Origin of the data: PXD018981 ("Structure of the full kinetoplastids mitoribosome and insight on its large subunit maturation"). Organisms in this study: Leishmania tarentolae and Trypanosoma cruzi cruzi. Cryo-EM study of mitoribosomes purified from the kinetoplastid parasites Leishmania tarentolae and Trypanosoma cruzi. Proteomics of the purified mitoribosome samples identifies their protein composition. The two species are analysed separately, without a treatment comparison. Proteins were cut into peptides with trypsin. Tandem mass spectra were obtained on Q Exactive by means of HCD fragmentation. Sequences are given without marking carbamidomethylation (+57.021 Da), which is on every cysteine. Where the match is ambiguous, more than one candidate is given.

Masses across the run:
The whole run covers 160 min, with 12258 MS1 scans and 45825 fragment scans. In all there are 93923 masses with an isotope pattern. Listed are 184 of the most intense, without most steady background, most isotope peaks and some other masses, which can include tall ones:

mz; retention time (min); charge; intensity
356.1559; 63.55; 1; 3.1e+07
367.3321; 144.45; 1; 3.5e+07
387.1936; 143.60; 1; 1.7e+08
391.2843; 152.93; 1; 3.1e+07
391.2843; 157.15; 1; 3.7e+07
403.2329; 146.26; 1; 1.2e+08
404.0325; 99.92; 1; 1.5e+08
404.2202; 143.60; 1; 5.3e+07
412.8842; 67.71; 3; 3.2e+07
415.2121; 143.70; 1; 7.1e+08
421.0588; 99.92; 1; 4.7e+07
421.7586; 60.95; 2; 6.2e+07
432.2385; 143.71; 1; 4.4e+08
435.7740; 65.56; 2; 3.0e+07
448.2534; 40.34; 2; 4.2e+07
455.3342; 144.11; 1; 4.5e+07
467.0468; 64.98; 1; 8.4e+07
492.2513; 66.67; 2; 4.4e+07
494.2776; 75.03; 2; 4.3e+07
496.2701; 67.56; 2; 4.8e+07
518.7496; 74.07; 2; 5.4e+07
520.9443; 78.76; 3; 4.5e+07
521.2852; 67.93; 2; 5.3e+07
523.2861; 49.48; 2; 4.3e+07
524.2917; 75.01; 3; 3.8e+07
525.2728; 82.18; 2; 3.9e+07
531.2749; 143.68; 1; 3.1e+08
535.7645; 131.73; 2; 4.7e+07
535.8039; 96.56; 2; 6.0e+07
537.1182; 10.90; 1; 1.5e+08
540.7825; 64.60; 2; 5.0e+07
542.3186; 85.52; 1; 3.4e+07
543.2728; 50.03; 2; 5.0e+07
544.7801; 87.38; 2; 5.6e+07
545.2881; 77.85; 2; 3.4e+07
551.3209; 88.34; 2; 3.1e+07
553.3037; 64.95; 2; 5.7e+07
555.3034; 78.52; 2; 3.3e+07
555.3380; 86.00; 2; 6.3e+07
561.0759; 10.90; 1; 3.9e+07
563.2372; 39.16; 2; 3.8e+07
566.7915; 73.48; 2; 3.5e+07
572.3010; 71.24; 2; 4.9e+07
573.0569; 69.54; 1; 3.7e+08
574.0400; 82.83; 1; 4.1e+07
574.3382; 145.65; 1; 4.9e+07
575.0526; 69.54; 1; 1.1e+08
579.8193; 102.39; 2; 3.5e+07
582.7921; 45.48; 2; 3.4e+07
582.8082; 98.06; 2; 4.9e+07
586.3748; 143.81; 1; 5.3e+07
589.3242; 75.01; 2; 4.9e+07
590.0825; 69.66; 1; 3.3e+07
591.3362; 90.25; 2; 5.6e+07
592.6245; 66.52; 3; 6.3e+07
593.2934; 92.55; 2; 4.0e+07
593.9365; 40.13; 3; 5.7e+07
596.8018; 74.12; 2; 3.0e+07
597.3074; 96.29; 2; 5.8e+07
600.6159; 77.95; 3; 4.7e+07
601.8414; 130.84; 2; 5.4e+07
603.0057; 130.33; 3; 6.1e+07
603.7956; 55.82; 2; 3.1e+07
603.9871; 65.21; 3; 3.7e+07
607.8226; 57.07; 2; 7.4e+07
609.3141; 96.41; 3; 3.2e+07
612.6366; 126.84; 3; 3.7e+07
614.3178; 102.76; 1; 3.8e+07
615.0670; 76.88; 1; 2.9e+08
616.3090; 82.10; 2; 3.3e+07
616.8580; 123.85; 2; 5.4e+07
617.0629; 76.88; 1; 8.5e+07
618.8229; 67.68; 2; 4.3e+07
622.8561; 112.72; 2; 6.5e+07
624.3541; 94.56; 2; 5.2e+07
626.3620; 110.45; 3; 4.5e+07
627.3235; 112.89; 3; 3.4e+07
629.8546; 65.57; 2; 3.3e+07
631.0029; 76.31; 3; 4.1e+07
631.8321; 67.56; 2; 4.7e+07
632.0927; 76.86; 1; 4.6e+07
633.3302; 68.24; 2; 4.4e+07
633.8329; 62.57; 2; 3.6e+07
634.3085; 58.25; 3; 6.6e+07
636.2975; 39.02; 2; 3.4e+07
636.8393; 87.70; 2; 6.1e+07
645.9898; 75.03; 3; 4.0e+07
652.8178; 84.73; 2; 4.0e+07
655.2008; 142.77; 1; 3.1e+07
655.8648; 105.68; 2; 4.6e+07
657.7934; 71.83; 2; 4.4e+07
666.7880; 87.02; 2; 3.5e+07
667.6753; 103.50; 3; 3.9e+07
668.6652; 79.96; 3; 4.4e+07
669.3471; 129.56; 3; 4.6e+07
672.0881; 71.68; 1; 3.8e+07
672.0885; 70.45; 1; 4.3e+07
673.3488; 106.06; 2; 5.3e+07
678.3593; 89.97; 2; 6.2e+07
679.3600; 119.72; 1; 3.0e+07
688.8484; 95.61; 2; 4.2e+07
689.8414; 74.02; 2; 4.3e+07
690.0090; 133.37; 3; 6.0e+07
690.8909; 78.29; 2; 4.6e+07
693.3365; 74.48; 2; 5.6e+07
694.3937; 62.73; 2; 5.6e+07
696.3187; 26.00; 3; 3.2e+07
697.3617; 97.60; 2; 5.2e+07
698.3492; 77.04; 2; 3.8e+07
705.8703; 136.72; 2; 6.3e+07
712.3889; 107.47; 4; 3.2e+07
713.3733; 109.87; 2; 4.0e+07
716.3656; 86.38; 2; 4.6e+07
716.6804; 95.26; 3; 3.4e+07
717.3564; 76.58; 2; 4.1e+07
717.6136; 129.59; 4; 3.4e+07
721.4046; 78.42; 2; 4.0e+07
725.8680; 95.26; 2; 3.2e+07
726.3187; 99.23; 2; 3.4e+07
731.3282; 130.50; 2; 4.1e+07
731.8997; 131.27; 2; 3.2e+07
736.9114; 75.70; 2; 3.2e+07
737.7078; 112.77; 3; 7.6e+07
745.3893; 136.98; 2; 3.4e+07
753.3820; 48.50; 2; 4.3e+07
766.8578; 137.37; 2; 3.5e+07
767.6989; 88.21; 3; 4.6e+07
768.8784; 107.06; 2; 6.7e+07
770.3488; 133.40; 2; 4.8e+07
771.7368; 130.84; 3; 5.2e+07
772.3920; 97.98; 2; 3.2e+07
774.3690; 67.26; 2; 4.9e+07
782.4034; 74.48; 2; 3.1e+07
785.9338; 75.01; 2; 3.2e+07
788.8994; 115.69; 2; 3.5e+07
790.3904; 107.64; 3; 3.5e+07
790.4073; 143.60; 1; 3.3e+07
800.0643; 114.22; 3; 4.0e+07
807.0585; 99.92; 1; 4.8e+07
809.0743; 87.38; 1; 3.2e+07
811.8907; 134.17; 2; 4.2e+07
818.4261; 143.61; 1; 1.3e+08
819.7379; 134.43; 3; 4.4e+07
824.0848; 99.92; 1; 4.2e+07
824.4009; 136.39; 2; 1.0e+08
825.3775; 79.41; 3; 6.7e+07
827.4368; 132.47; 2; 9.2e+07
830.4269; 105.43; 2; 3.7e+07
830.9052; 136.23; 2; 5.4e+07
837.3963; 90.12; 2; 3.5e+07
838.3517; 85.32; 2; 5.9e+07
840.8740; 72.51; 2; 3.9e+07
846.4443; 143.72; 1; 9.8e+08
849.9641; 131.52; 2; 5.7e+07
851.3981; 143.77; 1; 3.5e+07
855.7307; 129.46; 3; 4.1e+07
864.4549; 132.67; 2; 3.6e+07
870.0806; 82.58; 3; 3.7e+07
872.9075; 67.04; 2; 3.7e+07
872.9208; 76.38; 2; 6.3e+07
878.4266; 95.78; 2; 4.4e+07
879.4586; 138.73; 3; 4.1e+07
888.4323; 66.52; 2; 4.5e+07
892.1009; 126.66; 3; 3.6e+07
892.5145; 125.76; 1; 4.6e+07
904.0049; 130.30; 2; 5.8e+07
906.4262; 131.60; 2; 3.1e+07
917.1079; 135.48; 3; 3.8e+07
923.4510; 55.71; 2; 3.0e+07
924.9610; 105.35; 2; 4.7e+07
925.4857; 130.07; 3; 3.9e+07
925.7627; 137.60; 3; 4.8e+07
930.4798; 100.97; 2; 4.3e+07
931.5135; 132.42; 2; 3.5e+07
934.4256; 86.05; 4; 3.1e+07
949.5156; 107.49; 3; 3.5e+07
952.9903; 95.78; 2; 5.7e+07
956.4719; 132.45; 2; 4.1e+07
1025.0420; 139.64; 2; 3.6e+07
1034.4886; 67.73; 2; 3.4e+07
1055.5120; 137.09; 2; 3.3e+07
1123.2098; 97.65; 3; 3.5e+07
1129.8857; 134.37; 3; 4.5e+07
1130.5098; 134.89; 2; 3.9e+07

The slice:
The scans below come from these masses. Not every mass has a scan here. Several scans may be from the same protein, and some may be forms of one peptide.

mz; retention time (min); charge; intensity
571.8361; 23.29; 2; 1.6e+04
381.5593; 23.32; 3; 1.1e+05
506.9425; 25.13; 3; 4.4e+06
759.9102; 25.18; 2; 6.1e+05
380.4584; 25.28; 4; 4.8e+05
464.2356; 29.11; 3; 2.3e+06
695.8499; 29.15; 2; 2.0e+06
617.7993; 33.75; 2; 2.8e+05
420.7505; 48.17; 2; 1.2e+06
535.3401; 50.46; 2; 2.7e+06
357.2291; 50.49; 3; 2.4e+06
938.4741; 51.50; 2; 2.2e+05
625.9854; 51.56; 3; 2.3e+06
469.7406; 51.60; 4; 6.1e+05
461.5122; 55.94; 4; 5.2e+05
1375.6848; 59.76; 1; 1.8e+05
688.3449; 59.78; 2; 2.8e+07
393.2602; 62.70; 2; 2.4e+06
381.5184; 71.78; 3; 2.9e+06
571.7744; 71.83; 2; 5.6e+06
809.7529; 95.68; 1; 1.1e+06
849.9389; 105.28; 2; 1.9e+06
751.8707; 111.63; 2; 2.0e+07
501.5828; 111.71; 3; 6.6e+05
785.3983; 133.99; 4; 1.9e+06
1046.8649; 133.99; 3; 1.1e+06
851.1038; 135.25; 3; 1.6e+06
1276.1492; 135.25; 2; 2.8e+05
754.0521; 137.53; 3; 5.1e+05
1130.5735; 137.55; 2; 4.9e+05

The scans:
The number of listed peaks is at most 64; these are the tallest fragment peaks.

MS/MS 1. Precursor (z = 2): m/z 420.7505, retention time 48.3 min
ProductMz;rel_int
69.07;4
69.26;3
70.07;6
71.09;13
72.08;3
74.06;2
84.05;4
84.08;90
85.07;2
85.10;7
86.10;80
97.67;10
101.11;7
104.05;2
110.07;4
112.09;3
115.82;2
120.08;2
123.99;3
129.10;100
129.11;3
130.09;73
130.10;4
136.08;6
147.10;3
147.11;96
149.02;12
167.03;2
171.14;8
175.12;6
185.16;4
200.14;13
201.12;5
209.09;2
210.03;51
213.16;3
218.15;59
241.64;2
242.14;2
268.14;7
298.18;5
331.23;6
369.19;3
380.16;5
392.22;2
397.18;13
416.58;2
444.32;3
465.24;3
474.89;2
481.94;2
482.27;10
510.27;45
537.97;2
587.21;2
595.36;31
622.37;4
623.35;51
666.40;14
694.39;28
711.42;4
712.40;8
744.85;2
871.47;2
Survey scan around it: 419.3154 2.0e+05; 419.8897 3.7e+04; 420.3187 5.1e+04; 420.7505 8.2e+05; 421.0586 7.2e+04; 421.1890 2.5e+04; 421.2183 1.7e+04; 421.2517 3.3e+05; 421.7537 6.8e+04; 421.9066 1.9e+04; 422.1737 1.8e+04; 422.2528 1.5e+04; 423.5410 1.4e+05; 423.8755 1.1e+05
First choice: [Gln->pyro-Glu]-QRELIAK (prob. 0.99)
From: Uncharacterized protein (LtaPh_0100600, A0A640K7S3)
Matched peaks:
- y1, 147.11
- y2, 218.15
- y3, 331.23
- y4, 444.32
- b2, 268.14
- b3, 397.18
- b4, 510.27
- b5, 623.35
- b6, 694.39
- y1-H2O, 129.10
- y1-NH3, 130.09
- y2-H2O, 200.14
- y2-NH3, 201.12
- b3-NH3, 380.16
- a1, 84.05
- a3, 369.19
- a4, 482.27
- a5, 595.36
- a6, 666.40
- imm(K-NH3), 84.08
- imm(L/I), 86.10
- imm(K), 101.11
- imm(R-NH3), 112.09
- imm(R), 129.11

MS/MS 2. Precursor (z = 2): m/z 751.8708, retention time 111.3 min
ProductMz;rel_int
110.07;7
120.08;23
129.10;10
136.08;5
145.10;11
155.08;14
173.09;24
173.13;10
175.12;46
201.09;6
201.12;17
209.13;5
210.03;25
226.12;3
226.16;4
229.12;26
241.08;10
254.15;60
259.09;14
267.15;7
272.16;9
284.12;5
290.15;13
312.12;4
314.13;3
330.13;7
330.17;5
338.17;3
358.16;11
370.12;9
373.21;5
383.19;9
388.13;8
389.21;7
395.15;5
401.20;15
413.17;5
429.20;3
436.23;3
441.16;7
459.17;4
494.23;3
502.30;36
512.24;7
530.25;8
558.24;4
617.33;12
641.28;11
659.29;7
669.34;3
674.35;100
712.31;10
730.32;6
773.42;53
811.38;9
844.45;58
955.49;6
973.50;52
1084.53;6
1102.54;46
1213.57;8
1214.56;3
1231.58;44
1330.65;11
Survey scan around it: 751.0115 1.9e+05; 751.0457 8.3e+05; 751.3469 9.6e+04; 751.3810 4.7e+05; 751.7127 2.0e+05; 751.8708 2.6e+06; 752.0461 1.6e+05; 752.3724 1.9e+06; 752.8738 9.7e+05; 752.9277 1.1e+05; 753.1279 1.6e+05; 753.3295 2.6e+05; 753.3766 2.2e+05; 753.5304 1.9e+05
First choice: ATVEEEAVGDLVDR (prob. 0.99)
From: Uncharacterized protein (LtaPh_0100600, A0A640K7S3)
Matched peaks:
- y1, 175.12
- y2, 290.15
- y3, 389.21
- y4, 502.30
- y5, 617.33
- y6, 674.35
- y7, 773.42
- y8, 844.45
- y9, 973.50
- y10, 1102.54
- y11, 1231.58
- y12, 1330.65
- b2, 173.09
- b3, 272.16
- b4, 401.20
- b5, 530.25
- b6, 659.29
- b7, 730.32
- y9-H2O, 955.49
- y10-H2O, 1084.53
- y11-NH3, 1214.56
- b2-H2O, 155.08
- b3-H2O, 254.15
- b4-H2O, 383.19
- b5-H2O, 512.24
- b6-H2O, 641.28
- b7-H2O, 712.31
- b8-H2O, 811.38
- a2, 145.10
- a4, 373.21
- int. TV-CO, 173.13
- int. EA, 201.09
- int. TV, 201.12
- int. VE, 229.12
- int. EE-H2O, 241.08
- int. EE, 259.09
- int. EEA-H2O, 312.12
- int. EEA, 330.13
- int. TVE, 330.17
- int. VEE, 358.16
- int. EEE-H2O, 370.12
- int. EEE, 388.13
- int. EEAV, 429.20
- int. EEEA, 459.17

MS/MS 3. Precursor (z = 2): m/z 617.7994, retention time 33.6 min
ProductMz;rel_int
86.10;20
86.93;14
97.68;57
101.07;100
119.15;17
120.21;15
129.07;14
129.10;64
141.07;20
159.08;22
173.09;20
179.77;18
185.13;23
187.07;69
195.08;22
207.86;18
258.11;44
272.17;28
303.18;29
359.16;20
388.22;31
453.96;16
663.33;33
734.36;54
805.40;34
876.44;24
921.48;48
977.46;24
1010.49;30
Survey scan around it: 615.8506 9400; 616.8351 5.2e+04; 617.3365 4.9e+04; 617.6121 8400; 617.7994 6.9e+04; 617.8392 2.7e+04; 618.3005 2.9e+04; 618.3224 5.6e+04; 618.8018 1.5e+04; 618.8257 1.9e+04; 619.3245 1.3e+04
First choice: GEATAAAAESASAK (prob. 0.90)
From: Uncharacterized protein (LtaPh_0100600, A0A640K7S3)
Matched peaks:
- y7, 663.33
- y8, 734.36
- y9, 805.40
- y10, 876.44
- b2, 187.07
- b3, 258.11
- b4, 359.16
- y1-H2O, 129.10
- a2, 159.08

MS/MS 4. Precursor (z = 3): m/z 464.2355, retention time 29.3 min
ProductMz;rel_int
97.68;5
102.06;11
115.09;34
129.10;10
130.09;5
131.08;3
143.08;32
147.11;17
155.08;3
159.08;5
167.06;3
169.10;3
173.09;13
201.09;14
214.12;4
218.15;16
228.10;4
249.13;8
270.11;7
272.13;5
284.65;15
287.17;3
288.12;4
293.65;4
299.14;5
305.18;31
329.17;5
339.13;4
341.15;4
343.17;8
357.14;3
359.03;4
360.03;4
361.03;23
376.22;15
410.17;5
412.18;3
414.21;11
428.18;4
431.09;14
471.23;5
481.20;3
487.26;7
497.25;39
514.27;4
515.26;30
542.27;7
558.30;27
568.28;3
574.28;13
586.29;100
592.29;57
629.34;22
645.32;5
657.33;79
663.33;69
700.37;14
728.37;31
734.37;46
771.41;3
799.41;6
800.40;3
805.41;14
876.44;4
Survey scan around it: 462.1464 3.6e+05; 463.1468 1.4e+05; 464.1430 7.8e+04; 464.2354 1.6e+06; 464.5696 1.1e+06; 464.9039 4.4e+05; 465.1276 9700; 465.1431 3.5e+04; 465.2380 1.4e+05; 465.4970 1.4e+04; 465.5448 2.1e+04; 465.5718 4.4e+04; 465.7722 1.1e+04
Relative to scan 3, the neutral mass is about 156.10 Da heavier. The peaks in common include that scan's y7, y8, y9 and y10. Shifted by that mass: that scan's b2 to 343.17 (b3 here), b3 to 414.21 (b4 here), b4 to 515.26 (b5 here).
First choice: RGEATAAAAESASAK (prob. 0.99)
From: Uncharacterized protein (LtaPh_0100600, A0A640K7S3)
Matched peaks:
- y1, 147.11
- y2, 218.15
- y3, 305.18
- y4, 376.22
- y6, 592.29
- y7, 663.33
- y8, 734.37
- y9, 805.41
- y10, 876.44
- b3, 343.17
- b4, 414.21
- b5, 515.26
- b6, 586.29
- b6^2+, 293.65
- b7, 657.33
- b7^2+, 329.17
- b8, 728.37
- b9, 799.41
- y1-H2O, 129.10
- y1-NH3, 130.09
- y3-H2O, 287.17
- y6-H2O, 574.28
- y7-H2O, 645.32
- b5-H2O, 497.25
- b5-H2O^2+, 249.13
- b6-H2O, 568.28
- b6-H2O^2+, 284.65
- a5, 487.26
- a6, 558.30
- a7, 629.34
- a8, 700.37
- a9, 771.41
- int. AA-CO, 115.09
- int. SA-CO, 131.08
- int. AA, 143.08
- int. AT-H2O, 155.08
- int. SA, 159.08
- int. AT, 173.09
- int. EA, 201.09
- int. AAA, 214.12
- int. AES-H2O, 270.11
- int. AAE, 272.13
- int. AES, 288.12
- imm(E), 102.06

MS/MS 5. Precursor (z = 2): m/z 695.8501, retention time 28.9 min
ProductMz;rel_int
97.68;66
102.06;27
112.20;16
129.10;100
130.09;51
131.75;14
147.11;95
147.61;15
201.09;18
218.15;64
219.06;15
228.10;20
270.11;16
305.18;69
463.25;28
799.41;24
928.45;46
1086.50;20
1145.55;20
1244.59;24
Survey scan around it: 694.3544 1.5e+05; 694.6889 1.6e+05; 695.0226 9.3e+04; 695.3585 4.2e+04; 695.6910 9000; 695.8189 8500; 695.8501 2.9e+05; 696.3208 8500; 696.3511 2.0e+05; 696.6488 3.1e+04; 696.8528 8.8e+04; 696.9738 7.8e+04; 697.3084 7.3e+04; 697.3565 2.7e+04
The same neutral mass as scan 4, in a different charge state and at about the same time. Recurring here: that scan's b9, y1, y2 and y3.
First choice: RGEATAAAAESASAK (prob. 0.90)
From: Uncharacterized protein (LtaPh_0100600, A0A640K7S3)
Matched peaks:
- y1, 147.11
- y2, 218.15
- y3, 305.18
- y5, 463.25
- b9, 799.41
- b10, 928.45
- b14, 1244.59
- y1-H2O, 129.10
- y1-NH3, 130.09
- int. EA, 201.09
- imm(E), 102.06

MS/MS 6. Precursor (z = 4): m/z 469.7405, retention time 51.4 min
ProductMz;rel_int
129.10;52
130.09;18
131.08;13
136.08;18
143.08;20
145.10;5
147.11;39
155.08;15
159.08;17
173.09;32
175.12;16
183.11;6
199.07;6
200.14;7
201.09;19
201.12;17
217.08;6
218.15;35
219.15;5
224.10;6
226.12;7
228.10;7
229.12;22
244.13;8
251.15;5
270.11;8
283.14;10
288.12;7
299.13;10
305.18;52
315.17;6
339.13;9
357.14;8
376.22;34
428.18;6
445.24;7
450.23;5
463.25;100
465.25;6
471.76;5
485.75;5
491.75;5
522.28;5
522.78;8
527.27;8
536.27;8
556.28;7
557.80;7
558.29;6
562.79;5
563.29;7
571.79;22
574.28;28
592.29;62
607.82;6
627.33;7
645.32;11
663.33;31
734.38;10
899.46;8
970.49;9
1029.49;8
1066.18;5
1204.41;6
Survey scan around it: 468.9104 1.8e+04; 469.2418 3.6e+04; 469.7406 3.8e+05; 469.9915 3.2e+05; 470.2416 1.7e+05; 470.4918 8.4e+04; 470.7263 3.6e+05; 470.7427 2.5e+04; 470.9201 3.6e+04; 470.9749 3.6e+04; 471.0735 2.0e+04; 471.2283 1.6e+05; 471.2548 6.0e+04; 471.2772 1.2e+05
Compared with scan 5, this peptide measures about 485.25 Da heavier. Recurring here: that scan's y1, y2, y3 and y5.
First choice: LDEKRGEATAAAAESASAK (prob. 0.98)
From: Uncharacterized protein (LtaPh_0100600, A0A640K7S3)
Matched peaks:
- y1, 147.11
- y2, 218.15
- y3, 305.18
- y4, 376.22
- y5, 463.25
- y6, 592.29
- y7, 663.33
- b2, 229.12
- b8, 899.46
- b8^2+, 450.23
- b10^2+, 536.27
- b11^2+, 571.79
- y1-H2O, 129.10
- y1-NH3, 130.09
- y2-H2O, 200.14
- y5-H2O, 445.24
- y6-H2O, 574.28
- y7-H2O, 645.32
- b9-H2O^2+, 491.75
- b10-H2O^2+, 527.27
- b11-H2O^2+, 562.79
- a2, 201.12
- int. SA-CO, 131.08
- int. AA, 143.08
- int. AT-CO, 145.10
- int. AT-H2O, 155.08
- int. SA, 159.08
- int. AT, 173.09
- int. ES-H2O, 199.07
- int. EA, 201.09
- int. ES, 217.08
- int. ATA-H2O, 226.12
- int. ATA, 244.13
- int. AES-H2O, 270.11
- int. AES, 288.12
- int. ATAA, 315.17
- y2 13C, 219.15
- b11-H2O^2+ 13C, 563.29

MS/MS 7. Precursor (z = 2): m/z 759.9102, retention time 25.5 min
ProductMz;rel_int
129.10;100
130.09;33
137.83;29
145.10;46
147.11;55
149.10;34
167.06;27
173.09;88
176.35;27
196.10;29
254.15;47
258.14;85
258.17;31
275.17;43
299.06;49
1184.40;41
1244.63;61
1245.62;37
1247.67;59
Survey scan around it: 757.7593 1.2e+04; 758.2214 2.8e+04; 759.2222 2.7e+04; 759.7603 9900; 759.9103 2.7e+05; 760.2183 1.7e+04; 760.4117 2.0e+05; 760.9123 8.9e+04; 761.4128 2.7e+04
First choice: ATVSEKREETLQK (prob. 0.90)
From: Uncharacterized protein (LtaPh_0100600, A0A640K7S3)
Matched peaks:
- y1, 147.11
- y2, 275.17
- y10, 1247.67
- b2, 173.09
- b11, 1244.63
- y1-H2O, 129.10
- y1-NH3, 130.09
- y2-NH3, 258.14
- b3-H2O, 254.15
- a2, 145.10

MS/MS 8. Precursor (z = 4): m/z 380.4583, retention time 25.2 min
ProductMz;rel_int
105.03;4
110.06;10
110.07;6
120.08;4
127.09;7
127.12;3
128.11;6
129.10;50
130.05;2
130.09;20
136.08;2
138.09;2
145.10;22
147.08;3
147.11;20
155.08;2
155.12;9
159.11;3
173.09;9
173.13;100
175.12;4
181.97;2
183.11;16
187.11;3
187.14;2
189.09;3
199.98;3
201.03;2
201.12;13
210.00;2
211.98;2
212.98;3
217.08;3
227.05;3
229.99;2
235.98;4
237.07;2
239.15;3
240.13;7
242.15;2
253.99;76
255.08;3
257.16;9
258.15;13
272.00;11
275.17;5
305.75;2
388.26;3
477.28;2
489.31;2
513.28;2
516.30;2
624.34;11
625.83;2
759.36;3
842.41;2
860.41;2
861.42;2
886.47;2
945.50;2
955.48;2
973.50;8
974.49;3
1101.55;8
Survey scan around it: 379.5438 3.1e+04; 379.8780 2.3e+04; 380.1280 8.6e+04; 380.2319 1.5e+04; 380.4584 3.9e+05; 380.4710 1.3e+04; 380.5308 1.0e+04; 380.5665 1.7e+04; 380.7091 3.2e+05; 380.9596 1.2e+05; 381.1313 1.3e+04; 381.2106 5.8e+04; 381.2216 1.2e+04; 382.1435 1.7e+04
The same neutral mass as scan 7, at another charge and at about the same time. The peaks in common include that scan's b2, y1 and y2.
First choice: ATVSEKREETLQK (prob. 0.99)
From: Uncharacterized protein (LtaPh_0100600, A0A640K7S3)
Matched peaks:
- y1, 147.11
- y2, 275.17
- y2^2+, 138.09
- y3, 388.26
- y4, 489.31
- y8^2+, 516.30
- y10^2+, 624.34
- b2, 173.09
- b7^3+, 258.15
- y1-H2O, 129.10
- y1-NH3, 130.09
- y2-H2O, 257.16
- y7-NH3, 886.47
- b2-H2O, 155.08
- a2, 145.10

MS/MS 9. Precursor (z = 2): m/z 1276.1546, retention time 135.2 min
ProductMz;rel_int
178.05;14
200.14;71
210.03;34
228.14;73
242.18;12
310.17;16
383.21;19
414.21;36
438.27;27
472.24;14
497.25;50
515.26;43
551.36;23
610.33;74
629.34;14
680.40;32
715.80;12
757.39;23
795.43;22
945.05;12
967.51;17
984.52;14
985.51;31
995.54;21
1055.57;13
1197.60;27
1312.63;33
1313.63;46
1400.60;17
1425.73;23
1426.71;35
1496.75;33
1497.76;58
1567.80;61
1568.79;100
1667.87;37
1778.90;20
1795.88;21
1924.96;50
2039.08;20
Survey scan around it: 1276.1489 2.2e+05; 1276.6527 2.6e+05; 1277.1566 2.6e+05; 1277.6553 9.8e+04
First choice: NIWTIEQVAALDSDTVDELKYK (prob. 0.99)
From: Uncharacterized protein (LtaPh_0100600, A0A640K7S3)
Matched peaks:
- y2, 310.17
- y3, 438.27
- y4, 551.36
- y5, 680.40
- y6, 795.43
- y8, 995.54
- y10, 1197.60
- y11, 1312.63
- y12, 1425.73
- y13, 1496.75
- y14, 1567.80
- b2, 228.14
- b3, 414.21
- b4, 515.26
- b6, 757.39
- b8, 984.52
- b9, 1055.57
- b4-H2O, 497.25
- b5-H2O, 610.33
- a2, 200.14
- int. TIEQ, 472.24
- y11 13C, 1313.63
- y13 13C, 1497.76

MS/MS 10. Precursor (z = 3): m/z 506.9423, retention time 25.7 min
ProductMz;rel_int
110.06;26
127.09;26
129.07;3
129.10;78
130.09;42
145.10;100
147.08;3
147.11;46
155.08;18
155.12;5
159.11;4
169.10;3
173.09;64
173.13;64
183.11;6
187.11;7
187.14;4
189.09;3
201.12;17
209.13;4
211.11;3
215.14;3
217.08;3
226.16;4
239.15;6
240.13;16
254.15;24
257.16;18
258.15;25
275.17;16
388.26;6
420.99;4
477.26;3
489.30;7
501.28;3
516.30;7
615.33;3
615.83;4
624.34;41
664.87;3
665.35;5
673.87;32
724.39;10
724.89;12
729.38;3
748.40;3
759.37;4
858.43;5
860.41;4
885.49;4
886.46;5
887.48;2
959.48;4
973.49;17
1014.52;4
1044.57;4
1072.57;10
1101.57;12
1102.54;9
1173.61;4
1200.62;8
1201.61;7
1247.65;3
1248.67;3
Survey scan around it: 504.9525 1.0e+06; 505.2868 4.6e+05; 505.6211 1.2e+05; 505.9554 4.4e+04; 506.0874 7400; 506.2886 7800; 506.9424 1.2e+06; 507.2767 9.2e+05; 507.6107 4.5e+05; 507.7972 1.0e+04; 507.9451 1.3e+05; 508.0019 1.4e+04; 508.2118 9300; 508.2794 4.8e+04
Same neutral mass as scan 7, at another charge and at about the same time. The peaks in common include that scan's b2, y1 and y2.
First choice: ATVSEKREETLQK (prob. 0.99)
From: Uncharacterized protein (LtaPh_0100600, A0A640K7S3)
Matched peaks:
- y1, 147.11
- y2, 275.17
- y3, 388.26
- y4, 489.30
- y8^2+, 516.30
- y10^2+, 624.34
- y11^2+, 673.87
- y12^2+, 724.39
- b2, 173.09
- y1-H2O, 129.10
- y1-NH3, 130.09
- y2-H2O, 257.16
- y2-NH3, 258.15
- y6-H2O, 729.38
- y7-NH3, 886.46
- y10-H2O^2+, 615.33
- y10-NH3^2+, 615.83
- y11-H2O^2+, 664.87
- y11-NH3^2+, 665.35
- b2-H2O, 155.08
- b3-H2O, 254.15
- a2, 145.10
- int. VS-CO, 159.11
- int. VS-H2O, 169.10
- int. TV-CO, 173.13
- int. TV-H2O, 183.11
- int. VS, 187.11
- int. TL-CO, 187.14
- int. SE-CO, 189.09
- int. TV, 201.12
- int. TL, 215.14
- int. SE, 217.08
- int. SEKR, 501.28
- y12^2+ 13C, 724.89

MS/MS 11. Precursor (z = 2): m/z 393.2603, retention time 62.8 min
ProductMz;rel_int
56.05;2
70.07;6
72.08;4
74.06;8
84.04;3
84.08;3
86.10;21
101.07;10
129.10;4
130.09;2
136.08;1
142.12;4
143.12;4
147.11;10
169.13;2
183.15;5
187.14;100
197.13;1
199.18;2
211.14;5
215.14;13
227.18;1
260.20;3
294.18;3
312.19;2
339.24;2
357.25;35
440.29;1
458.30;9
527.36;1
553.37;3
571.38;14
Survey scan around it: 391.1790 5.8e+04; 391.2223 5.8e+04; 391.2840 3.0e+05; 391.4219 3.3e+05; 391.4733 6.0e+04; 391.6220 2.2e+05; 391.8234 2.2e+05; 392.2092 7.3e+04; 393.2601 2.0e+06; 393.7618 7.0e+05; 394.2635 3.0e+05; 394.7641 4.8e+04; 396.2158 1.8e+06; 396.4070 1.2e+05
First choice: TIITPLK (prob. 0.99)
From: Uncharacterized protein (LtaPh_0100600, A0A640K7S3)
Matched peaks:
- y1, 147.11
- y2, 260.20
- y3, 357.25
- y4, 458.30
- y5, 571.38
- b2, 215.14
- y1-H2O, 129.10
- y1-NH3, 130.09
- y3-H2O, 339.24
- y4-H2O, 440.29
- y5-H2O, 553.37
- b2-H2O, 197.13
- a1, 74.06
- a2, 187.14
- int. PL-CO, 183.15
- int. II-CO, 199.18
- int. PL, 211.14
- int. II, 227.18
- int. ITP-H2O, 294.18
- int. ITP, 312.19
- imm(P), 70.07
- imm(K-NH3), 84.08
- imm(L/I), 86.10

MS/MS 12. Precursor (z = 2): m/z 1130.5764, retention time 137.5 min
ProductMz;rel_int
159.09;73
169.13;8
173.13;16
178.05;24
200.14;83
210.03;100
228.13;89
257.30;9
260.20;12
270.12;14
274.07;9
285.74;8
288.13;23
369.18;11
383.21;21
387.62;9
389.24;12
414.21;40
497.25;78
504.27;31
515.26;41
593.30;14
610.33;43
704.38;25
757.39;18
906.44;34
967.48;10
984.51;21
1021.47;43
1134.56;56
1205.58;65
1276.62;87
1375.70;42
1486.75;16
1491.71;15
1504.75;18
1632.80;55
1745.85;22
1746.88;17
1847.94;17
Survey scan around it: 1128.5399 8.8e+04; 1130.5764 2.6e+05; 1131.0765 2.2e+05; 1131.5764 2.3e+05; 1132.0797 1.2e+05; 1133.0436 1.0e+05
Relative to scan 9, this peptide measures about 291.16 Da lighter. The peaks in common include scan 9's b2, b3, b4, b6 and b8. Shifted by that mass: scan 9's y4 to 260.20 (y2 here), y5 to 389.24 (y3 here), y6 to 504.27 (y4 here), y8 to 704.38 (y6 here), y10 to 906.44 (y8 here).
First choice: NIWTIEQVAALDSDTVDELK (prob. 0.99)
From: Uncharacterized protein (LtaPh_0100600, A0A640K7S3)
Matched peaks:
- y2, 260.20
- y3, 389.24
- y4, 504.27
- y6, 704.38
- y8, 906.44
- y9, 1021.47
- y10, 1134.56
- y11, 1205.58
- y12, 1276.62
- y13, 1375.70
- y15, 1632.80
- b2, 228.13
- b3, 414.21
- b4, 515.26
- b6, 757.39
- b8, 984.51
- b4-H2O, 497.25
- b5-H2O, 610.33
- b8-NH3, 967.48
- a2, 200.14
- int. WT-H2O, 270.12
- int. WT, 288.13
- imm(W), 159.09

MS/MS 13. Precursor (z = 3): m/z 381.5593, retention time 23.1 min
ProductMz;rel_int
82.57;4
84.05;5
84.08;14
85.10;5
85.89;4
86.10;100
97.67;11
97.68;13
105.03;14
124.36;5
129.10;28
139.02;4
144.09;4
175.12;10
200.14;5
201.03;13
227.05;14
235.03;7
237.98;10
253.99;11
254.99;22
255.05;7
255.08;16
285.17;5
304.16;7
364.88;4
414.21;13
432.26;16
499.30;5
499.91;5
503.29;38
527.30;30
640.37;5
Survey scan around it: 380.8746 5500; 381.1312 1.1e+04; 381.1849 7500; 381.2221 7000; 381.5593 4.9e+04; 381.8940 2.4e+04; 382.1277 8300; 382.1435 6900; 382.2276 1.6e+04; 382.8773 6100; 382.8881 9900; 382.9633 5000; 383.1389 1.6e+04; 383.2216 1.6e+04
First choice: QRELIAKER (prob. 0.99)
From: Uncharacterized protein (LtaPh_0100600, A0A640K7S3)
Matched peaks:
- y1, 175.12
- y2, 304.16
- y3, 432.26
- y4, 503.29
- b2, 285.17
- b3, 414.21
- b4, 527.30
- b5, 640.37
- y8-NH3^2+, 499.30
- int. AK, 200.14
- imm(E-H2O), 84.05
- imm(K-NH3), 84.08
- imm(L/I), 86.10

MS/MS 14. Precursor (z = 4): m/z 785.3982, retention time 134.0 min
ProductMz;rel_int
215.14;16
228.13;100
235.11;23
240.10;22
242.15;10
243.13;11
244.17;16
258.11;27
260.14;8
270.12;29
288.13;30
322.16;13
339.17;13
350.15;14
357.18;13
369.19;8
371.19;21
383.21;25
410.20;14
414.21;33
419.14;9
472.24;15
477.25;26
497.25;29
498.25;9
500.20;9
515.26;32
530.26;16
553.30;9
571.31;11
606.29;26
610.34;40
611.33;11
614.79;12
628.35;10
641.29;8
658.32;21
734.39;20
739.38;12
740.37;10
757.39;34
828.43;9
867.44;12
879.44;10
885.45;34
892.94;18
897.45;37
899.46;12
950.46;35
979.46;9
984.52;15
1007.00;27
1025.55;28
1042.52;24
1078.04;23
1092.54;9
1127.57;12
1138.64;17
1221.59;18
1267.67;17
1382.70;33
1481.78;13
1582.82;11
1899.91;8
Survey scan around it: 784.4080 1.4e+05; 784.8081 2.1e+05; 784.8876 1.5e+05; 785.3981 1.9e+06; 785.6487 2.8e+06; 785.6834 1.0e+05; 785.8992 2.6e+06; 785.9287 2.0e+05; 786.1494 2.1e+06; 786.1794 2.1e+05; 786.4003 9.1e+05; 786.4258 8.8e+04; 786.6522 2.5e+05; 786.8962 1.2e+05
Compared with scan 9, the neutral mass is about 587.27 Da heavier. Shared peaks include scan 9's b2, b3, b4, b6 and b8. Shifted by that mass: that scan's y2 to 897.45 (y7 here), y3 to 1025.55 (y8 here), y4 to 1138.64 (y9 here), y5 to 1267.67 (y10 here), y6 to 1382.70 (y11 here).
First choice: NIWTIEQVAALDSDTVDELKYKEGCLK (prob. 0.99)
From: Uncharacterized protein (LtaPh_0100600, A0A640K7S3)
Matched peaks:
- y4, 477.25
- y5, 606.29
- y6, 734.39
- y7, 897.45
- y8, 1025.55
- y9, 1138.64
- y10, 1267.67
- y11, 1382.70
- y12, 1481.78
- y13, 1582.82
- y15^2+, 892.94
- y16, 1899.91
- y16^2+, 950.46
- y17^2+, 1007.00
- y18^2+, 1042.52
- y19^2+, 1078.04
- y20^2+, 1127.57
- b2, 228.13
- b3, 414.21
- b4, 515.26
- b5, 628.35
- b6, 757.39
- b7, 885.45
- b8, 984.52
- y7-H2O, 879.44
- b4-H2O, 497.25
- b5-H2O, 610.34
- b6-H2O, 739.38
- b6-NH3, 740.37
- b7-H2O, 867.44
- int. TI, 215.14
- int. EQ-H2O, 240.10
- int. VAA, 242.15
- int. IE, 243.13
- int. EQ, 258.11
- int. WT-CO, 260.14
- int. WT-H2O, 270.12
- int. WT, 288.13
- int. EQV-H2O, 339.17
- int. EQV, 357.18
- int. IEQ, 371.19
- int. DSDT, 419.14
- int. TIEQ, 472.24
- int. WTIE, 530.26

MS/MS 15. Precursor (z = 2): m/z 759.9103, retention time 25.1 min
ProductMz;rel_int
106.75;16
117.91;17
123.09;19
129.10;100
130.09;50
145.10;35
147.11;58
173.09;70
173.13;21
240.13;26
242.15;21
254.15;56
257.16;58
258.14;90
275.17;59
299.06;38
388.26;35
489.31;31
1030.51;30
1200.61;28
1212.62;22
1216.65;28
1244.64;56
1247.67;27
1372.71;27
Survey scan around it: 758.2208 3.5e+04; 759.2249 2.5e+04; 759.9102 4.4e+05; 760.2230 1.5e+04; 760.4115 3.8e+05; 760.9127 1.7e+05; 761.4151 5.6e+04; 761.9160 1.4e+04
The same precursor as scan 7 and at about the same time. Shared peaks include that scan's b2, b11, y1, y2 and y10.
First choice: ATVSEKREETLQK (prob. 0.99)
From: Uncharacterized protein (LtaPh_0100600, A0A640K7S3)
Matched peaks:
- y1, 147.11
- y2, 275.17
- y3, 388.26
- y4, 489.31
- y10, 1247.67
- b2, 173.09
- b9, 1030.51
- b11, 1244.64
- b12, 1372.71
- y1-H2O, 129.10
- y1-NH3, 130.09
- y2-H2O, 257.16
- y2-NH3, 258.14
- b3-H2O, 254.15
- a2, 145.10
- a11, 1216.65
- int. LQ, 242.15

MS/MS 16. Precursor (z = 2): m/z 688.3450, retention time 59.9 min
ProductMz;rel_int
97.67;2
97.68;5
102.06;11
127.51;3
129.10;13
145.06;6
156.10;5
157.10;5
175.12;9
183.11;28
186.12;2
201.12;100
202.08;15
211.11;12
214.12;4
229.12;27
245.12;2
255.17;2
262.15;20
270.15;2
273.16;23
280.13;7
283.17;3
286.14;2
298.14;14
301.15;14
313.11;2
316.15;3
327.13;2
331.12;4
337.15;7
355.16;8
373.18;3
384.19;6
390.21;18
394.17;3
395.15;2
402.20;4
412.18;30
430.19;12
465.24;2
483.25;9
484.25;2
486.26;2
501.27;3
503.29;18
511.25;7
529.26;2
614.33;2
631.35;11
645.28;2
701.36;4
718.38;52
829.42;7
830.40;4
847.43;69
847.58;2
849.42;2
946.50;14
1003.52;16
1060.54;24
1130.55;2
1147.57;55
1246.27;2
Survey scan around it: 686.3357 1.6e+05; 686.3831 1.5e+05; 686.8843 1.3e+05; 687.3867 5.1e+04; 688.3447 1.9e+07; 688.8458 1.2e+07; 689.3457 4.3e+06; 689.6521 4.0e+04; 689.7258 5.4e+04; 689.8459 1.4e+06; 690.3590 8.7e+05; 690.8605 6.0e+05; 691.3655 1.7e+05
First choice: EVSGGVESQLQSR (prob. 0.99)
From: Uncharacterized protein (LtaPh_0100600, A0A640K7S3)
Matched peaks:
- y1, 175.12
- y2, 262.15
- y3, 390.21
- y4, 503.29
- y5, 631.35
- y6, 718.38
- y7, 847.43
- y8, 946.50
- y9, 1003.52
- y10, 1060.54
- y11, 1147.57
- b2, 229.12
- b3, 316.15
- b5, 430.19
- b6, 529.26
- y2-NH3, 245.12
- y3-NH3, 373.18
- y4-NH3, 486.26
- y5-NH3, 614.33
- y6-NH3, 701.36
- y7-H2O, 829.42
- y7-NH3, 830.40
- y8-NH3^2+, 465.24
- y11-NH3, 1130.55
- b2-H2O, 211.11
- b3-H2O, 298.14
- b4-H2O, 355.16
- b5-H2O, 412.18
- b6-H2O, 511.25
- a1, 102.06
- a2, 201.12
- a5, 402.20
- a6, 501.27
- int. GV-CO, 129.10
- int. SG, 145.06
- int. GV, 157.10
- int. SGG, 202.08
- int. GGV, 214.12
- int. VSGG, 301.15

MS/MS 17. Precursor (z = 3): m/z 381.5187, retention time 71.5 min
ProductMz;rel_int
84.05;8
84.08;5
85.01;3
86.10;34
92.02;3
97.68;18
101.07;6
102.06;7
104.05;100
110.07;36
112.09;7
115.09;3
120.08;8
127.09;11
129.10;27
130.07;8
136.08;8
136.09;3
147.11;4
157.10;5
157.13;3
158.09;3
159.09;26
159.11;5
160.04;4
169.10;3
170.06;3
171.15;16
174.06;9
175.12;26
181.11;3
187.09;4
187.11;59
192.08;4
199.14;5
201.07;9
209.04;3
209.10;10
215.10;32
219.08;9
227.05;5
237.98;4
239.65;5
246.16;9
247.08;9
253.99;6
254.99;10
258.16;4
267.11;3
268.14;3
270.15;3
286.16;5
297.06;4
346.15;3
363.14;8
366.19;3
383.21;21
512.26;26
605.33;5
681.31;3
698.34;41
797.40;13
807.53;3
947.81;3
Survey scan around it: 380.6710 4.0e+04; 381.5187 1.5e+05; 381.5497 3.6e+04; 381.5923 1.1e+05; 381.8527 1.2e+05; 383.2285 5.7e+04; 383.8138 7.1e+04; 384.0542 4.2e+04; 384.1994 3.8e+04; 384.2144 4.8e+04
First choice: MDVVWEHAR (prob. 0.99)
From: Uncharacterized protein (LtaPh_0100600, A0A640K7S3)
Matched peaks:
- y1, 175.12
- y2, 246.16
- y3, 383.21
- y4, 512.26
- y5, 698.34
- y6, 797.40
- b2, 247.08
- b3, 346.15
- y1-NH3, 158.09
- y3-NH3, 366.19
- y5-NH3, 681.31
- a2, 219.08
- int. VV-CO, 171.15
- int. HA-CO, 181.11
- int. DV-CO, 187.11
- int. VV, 199.14
- int. HA, 209.10
- int. DV, 215.10
- int. VW-CO, 258.16
- int. EH, 267.11
- int. VW, 286.16
- imm(E-H2O), 84.05
- imm(E), 102.06
- imm(M), 104.05
- imm(H), 110.07
- imm(R-NH3), 112.09
- imm(W), 159.09

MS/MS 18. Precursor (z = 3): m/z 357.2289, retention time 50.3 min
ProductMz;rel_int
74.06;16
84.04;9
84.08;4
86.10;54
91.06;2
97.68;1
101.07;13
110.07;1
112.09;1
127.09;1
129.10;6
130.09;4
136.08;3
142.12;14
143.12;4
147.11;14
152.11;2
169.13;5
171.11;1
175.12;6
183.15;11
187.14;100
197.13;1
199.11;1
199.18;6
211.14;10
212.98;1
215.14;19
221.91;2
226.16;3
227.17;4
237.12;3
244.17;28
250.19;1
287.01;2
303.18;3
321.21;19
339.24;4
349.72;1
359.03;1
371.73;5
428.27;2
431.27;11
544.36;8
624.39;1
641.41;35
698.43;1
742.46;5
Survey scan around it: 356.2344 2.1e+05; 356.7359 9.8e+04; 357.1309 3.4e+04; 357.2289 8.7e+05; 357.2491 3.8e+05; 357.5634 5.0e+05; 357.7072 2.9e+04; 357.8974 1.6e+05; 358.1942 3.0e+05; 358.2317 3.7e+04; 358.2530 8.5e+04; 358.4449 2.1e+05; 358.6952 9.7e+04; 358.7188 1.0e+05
Relative to scan 11, this peptide measures about 284.16 Da heavier. Shared peaks include scan 11's b2. Shifted by that mass: that scan's y1 to 431.27 (y3 here), y2 to 544.36 (y4 here), y3 to 641.41 (y5 here), y4 to 742.46 (y6 here).
First choice: TIITPLKQR (prob. 0.99)
From: Uncharacterized protein (LtaPh_0100600, A0A640K7S3)
Matched peaks:
- y1, 175.12
- y2, 303.18
- y3, 431.27
- y4, 544.36
- y5, 641.41
- y5^2+, 321.21
- y6, 742.46
- y6^2+, 371.73
- y7^2+, 428.27
- b2, 215.14
- y5-NH3, 624.39
- b2-H2O, 197.13
- a1, 74.06
- a2, 187.14
- int. TP-CO, 171.11
- int. PL-CO, 183.15
- int. TP, 199.11
- int. II-CO, 199.18
- int. PL, 211.14
- int. II, 227.17
- int. PLK, 339.24
- imm(Q-NH3), 84.04
- imm(K-NH3), 84.08
- imm(L/I), 86.10
- imm(Q), 101.07
- imm(R-NH3), 112.09

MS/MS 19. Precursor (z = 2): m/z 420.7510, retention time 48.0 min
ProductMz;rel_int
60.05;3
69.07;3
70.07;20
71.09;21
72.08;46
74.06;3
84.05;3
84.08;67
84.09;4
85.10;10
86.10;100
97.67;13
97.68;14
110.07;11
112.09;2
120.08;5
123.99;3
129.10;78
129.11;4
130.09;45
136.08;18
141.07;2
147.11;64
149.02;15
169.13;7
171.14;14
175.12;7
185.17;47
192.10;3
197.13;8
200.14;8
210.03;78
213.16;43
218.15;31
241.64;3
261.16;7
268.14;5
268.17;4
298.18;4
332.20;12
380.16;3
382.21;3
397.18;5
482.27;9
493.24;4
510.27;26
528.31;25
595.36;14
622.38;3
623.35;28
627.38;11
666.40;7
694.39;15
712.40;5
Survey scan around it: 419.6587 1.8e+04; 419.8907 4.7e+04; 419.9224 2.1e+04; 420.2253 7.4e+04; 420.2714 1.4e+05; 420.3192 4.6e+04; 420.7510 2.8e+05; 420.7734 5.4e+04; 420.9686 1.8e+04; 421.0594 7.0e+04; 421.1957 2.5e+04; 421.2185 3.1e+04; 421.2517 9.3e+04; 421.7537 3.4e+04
The same precursor as scan 1 and at about the same time. The peaks in common include that scan's b2, b3, b4, b5, b6, y1 and y2.
First choice: [Gln->pyro-Glu]-QRELIAK (prob. 0.95)
From: Uncharacterized protein (LtaPh_0100600, A0A640K7S3)
Matched peaks:
- y1, 147.11
- y2, 218.15
- b2, 268.14
- b3, 397.18
- b4, 510.27
- b5, 623.35
- b6, 694.39
- y1-H2O, 129.10
- y1-NH3, 130.09
- y2-H2O, 200.14
- b3-NH3, 380.16
- b4-NH3, 493.24
- a1, 84.05
- a4, 482.27
- a5, 595.36
- a6, 666.40
- imm(K-NH3), 84.08
- imm(L/I), 86.10
- imm(R-NH3), 112.09
- imm(R), 129.11

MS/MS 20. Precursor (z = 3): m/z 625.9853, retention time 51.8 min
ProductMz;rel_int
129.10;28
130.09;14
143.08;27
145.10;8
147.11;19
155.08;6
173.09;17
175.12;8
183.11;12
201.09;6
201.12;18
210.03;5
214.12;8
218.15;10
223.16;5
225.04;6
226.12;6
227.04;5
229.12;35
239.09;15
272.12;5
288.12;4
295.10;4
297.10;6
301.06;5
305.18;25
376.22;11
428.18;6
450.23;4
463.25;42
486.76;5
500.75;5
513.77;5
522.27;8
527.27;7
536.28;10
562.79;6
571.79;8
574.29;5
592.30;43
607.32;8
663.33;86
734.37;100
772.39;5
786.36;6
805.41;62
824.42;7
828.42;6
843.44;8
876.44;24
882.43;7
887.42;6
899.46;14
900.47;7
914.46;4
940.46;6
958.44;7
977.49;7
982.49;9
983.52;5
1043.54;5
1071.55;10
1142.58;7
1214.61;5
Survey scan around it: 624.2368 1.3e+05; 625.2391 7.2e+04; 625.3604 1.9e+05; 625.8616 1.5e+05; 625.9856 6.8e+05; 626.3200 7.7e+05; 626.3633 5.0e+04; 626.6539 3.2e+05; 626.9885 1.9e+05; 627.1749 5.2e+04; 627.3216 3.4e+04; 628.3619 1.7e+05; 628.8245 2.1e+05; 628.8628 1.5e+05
Same neutral mass as scan 6, in a different charge state and at about the same time. Recurring here: scan 6's b11^2+, y1, y2, y3, y4, y5, y6 and y7.
First choice: LDEKRGEATAAAAESASAK (prob. 0.99)
From: Uncharacterized protein (LtaPh_0100600, A0A640K7S3)
Matched peaks:
- y1, 147.11
- y2, 218.15
- y3, 305.18
- y4, 376.22
- y5, 463.25
- y6, 592.30
- y7, 663.33
- y8, 734.37
- y9, 805.41
- y10, 876.44
- y11, 977.49
- y17^2+, 824.42
- b2, 229.12
- b7, 828.42
- b8, 899.46
- b8^2+, 450.23
- b9^2+, 500.75
- b10, 1071.55
- b10^2+, 536.28
- b11, 1142.58
- b11^2+, 571.79
- b12^2+, 607.32
- y1-H2O, 129.10
- y1-NH3, 130.09
- y6-H2O, 574.29
- b8-NH3, 882.43
- b9-H2O, 982.49
- b10-H2O^2+, 527.27
- b11-H2O^2+, 562.79
- a2, 201.12
- a10, 1043.54
- int. AA, 143.08
- int. AT-CO, 145.10
- int. AT-H2O, 155.08
- int. AT, 173.09
- int. EA, 201.09
- int. AAA, 214.12
- int. AAE, 272.12
- int. AES, 288.12

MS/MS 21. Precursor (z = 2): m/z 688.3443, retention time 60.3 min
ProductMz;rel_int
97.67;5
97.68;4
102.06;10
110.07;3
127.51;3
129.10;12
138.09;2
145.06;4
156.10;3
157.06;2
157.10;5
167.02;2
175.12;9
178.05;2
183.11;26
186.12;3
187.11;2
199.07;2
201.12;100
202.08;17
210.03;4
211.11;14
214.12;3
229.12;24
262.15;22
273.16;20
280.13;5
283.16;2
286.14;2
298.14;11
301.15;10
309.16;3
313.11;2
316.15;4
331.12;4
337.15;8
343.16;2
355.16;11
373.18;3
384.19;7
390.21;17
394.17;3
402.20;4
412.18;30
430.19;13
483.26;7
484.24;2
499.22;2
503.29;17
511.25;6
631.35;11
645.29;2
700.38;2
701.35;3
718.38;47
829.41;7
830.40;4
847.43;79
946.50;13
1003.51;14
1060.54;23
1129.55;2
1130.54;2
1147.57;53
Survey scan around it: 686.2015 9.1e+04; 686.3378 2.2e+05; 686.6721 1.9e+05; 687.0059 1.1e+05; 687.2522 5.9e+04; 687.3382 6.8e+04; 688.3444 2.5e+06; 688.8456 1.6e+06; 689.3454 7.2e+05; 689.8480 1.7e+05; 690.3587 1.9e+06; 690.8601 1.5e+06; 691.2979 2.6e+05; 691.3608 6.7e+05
The same precursor as scan 16 and at about the same time. Shared peaks include that scan's y4, y5, y6, y7, y8, y9, y10 and y11.
First choice: EVSGGVESQLQSR (prob. 0.99)
From: Uncharacterized protein (LtaPh_0100600, A0A640K7S3)
Matched peaks:
- y1, 175.12
- y2, 262.15
- y3, 390.21
- y4, 503.29
- y5, 631.35
- y6, 718.38
- y7, 847.43
- y8, 946.50
- y9, 1003.51
- y10, 1060.54
- y11, 1147.57
- b2, 229.12
- b3, 316.15
- b5, 430.19
- y3-NH3, 373.18
- y6-H2O, 700.38
- y6-NH3, 701.35
- y7-H2O, 829.41
- y7-NH3, 830.40
- y11-H2O, 1129.55
- y11-NH3, 1130.54
- b2-H2O, 211.11
- b3-H2O, 298.14
- b4-H2O, 355.16
- b5-H2O, 412.18
- b6-H2O, 511.25
- a1, 102.06
- a2, 201.12
- a5, 402.20
- int. GV-CO, 129.10
- int. SG, 145.06
- int. GV, 157.10
- int. VS, 187.11
- int. SGG, 202.08
- int. GGV, 214.12
- int. GVE, 286.14
- int. VSGG, 301.15
- int. GGVE, 343.16

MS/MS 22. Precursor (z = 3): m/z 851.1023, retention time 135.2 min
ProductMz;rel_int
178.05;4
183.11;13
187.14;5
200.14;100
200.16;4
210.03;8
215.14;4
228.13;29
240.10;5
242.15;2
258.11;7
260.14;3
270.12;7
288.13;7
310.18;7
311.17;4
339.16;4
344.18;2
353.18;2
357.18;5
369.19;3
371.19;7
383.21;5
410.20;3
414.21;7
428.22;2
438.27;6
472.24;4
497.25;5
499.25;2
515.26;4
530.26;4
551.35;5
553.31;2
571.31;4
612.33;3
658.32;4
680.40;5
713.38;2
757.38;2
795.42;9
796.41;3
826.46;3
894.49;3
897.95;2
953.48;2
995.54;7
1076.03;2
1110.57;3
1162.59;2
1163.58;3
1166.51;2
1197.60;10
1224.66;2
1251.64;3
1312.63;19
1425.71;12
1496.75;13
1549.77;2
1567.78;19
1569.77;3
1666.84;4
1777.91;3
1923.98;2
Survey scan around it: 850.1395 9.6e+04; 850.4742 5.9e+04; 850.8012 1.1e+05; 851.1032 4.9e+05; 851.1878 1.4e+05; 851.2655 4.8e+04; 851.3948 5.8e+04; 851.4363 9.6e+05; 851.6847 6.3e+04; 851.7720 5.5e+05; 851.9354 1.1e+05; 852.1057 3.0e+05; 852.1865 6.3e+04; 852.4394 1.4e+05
The same neutral mass as scan 9, in a different charge state and at about the same time. The peaks in common include that scan's y5, y6, y8, y10, y11, y12, y13 and y14.
First choice: NIWTIEQVAALDSDTVDELKYK (prob. 0.99)
From: Uncharacterized protein (LtaPh_0100600, A0A640K7S3)
Matched peaks:
- y2, 310.18
- y3, 438.27
- y4, 551.35
- y5, 680.40
- y6, 795.42
- y7, 894.49
- y8, 995.54
- y9, 1110.57
- y10, 1197.60
- y11, 1312.63
- y12, 1425.71
- y13, 1496.75
- y14, 1567.78
- y15, 1666.84
- y16^2+, 897.95
- y20^2+, 1162.59
- b2, 228.13
- b3, 414.21
- b4, 515.26
- b6, 757.38
- y14-H2O, 1549.77
- y17-H2O^2+, 953.48
- b4-H2O, 497.25
- a2, 200.14
- int. TI-CO, 187.14
- int. TI, 215.14
- int. EQ-H2O, 240.10
- int. VAA, 242.15
- int. EQ, 258.11
- int. WT-CO, 260.14
- int. WT-H2O, 270.12
- int. WT, 288.13
- int. EQV-H2O, 339.16
- int. TIE, 344.18
- int. IEQ-H2O, 353.18
- int. EQV, 357.18
- int. IEQ, 371.19
- int. EQVA, 428.22
- int. TIEQ, 472.24
- int. WTIE, 530.26

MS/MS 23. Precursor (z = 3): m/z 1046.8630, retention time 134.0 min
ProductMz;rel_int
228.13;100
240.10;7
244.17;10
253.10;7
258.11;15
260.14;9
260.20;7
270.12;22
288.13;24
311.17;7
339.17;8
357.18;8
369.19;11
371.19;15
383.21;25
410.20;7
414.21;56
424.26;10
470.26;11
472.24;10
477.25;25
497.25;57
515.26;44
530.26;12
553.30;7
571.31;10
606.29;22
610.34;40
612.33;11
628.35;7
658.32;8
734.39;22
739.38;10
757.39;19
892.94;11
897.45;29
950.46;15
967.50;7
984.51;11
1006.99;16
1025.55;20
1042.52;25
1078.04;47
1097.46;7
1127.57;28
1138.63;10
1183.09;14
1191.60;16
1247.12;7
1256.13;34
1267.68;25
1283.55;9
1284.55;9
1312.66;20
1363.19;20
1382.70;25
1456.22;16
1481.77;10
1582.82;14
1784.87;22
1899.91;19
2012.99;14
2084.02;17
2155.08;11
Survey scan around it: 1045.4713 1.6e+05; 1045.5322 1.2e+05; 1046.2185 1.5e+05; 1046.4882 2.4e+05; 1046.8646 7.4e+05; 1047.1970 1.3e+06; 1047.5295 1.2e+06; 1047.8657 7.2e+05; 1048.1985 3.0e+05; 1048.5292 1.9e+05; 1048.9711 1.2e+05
The same neutral mass as scan 14, at another charge and at about the same time. Recurring here: scan 14's y13, y15^2+, y16, y16^2+, y17^2+, y18^2+, y19^2+ and y20^2+.
First choice: NIWTIEQVAALDSDTVDELKYKEGCLK (prob. 0.99)
From: Uncharacterized protein (LtaPh_0100600, A0A640K7S3)
Matched peaks:
- y2, 260.20
- y4, 477.25
- y5, 606.29
- y6, 734.39
- y7, 897.45
- y8, 1025.55
- y9, 1138.63
- y10, 1267.68
- y11, 1382.70
- y12, 1481.77
- y13, 1582.82
- y15, 1784.87
- y15^2+, 892.94
- y16, 1899.91
- y16^2+, 950.46
- y17, 2012.99
- y17^2+, 1006.99
- y18, 2084.02
- y18^2+, 1042.52
- y19, 2155.08
- y19^2+, 1078.04
- y20^2+, 1127.57
- y21^2+, 1191.60
- y22^2+, 1256.13
- y23^2+, 1312.66
- y24^2+, 1363.19
- y25^2+, 1456.22
- b2, 228.13
- b3, 414.21
- b4, 515.26
- b5, 628.35
- b6, 757.39
- b8, 984.51
- y21-NH3^2+, 1183.09
- y22-H2O^2+, 1247.12
- b4-H2O, 497.25
- b5-H2O, 610.34
- b6-H2O, 739.38
- b8-NH3, 967.50
- int. EQ-H2O, 240.10
- int. EQ, 258.11
- int. WT-CO, 260.14
- int. WT-H2O, 270.12
- int. WT, 288.13
- int. EQV-H2O, 339.17
- int. EQV, 357.18
- int. IEQ, 371.19
- int. IEQV, 470.26
- int. TIEQ, 472.24
- int. WTIE, 530.26

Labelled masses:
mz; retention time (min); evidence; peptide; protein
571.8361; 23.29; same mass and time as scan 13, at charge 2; QRELIAKER; Uncharacterized protein (A0A640K7S3)
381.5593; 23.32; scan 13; QRELIAKER; Uncharacterized protein (A0A640K7S3)
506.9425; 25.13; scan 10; ATVSEKREETLQK; Uncharacterized protein (A0A640K7S3)
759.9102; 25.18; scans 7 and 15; ATVSEKREETLQK; Uncharacterized protein (A0A640K7S3)
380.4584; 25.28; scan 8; ATVSEKREETLQK; Uncharacterized protein (A0A640K7S3)
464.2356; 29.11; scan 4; RGEATAAAAESASAK; Uncharacterized protein (A0A640K7S3)
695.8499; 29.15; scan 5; RGEATAAAAESASAK; Uncharacterized protein (A0A640K7S3)
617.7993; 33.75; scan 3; GEATAAAAESASAK; Uncharacterized protein (A0A640K7S3)
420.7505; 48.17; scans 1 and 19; [Gln->pyro-Glu]-QRELIAK; Uncharacterized protein (A0A640K7S3)
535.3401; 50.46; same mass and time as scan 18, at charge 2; TIITPLKQR; Uncharacterized protein (A0A640K7S3)
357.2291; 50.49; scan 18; TIITPLKQR; Uncharacterized protein (A0A640K7S3)
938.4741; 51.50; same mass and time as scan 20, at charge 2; LDEKRGEATAAAAESASAK; Uncharacterized protein (A0A640K7S3)
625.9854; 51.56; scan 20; LDEKRGEATAAAAESASAK; Uncharacterized protein (A0A640K7S3)
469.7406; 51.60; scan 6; LDEKRGEATAAAAESASAK; Uncharacterized protein (A0A640K7S3)
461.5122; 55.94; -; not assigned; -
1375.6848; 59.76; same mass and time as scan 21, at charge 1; EVSGGVESQLQSR; Uncharacterized protein (A0A640K7S3)
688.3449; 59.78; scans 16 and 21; EVSGGVESQLQSR; Uncharacterized protein (A0A640K7S3)
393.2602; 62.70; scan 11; TIITPLK; Uncharacterized protein (A0A640K7S3)
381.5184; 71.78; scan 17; MDVVWEHAR; Uncharacterized protein (A0A640K7S3)
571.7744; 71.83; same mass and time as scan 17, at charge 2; MDVVWEHAR; Uncharacterized protein (A0A640K7S3)
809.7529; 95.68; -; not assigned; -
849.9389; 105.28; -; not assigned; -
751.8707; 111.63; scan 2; ATVEEEAVGDLVDR; Uncharacterized protein (A0A640K7S3)
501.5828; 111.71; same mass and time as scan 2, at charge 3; ATVEEEAVGDLVDR; Uncharacterized protein (A0A640K7S3)
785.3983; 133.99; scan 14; NIWTIEQVAALDSDTVDELKYKEGCLK; Uncharacterized protein (A0A640K7S3)
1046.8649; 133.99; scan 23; NIWTIEQVAALDSDTVDELKYKEGCLK; Uncharacterized protein (A0A640K7S3)
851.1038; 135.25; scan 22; NIWTIEQVAALDSDTVDELKYK; Uncharacterized protein (A0A640K7S3)
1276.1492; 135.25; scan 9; NIWTIEQVAALDSDTVDELKYK; Uncharacterized protein (A0A640K7S3)
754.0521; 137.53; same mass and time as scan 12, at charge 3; NIWTIEQVAALDSDTVDELK; Uncharacterized protein (A0A640K7S3)
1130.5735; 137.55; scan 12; NIWTIEQVAALDSDTVDELK; Uncharacterized protein (A0A640K7S3)

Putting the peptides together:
- Scans 1, 2, 3, 4, 5, 6, 7, 8, 9, 10, 11, 12, 13, 14, 15, 16, 17, 18, 19, 20, 21, 22 and 23: 14 peptides of Uncharacterized protein (LtaPh_0100600, A0A640K7S3). These scans cover residues 94-151, 164-185 and 201-233 of its 242 residues.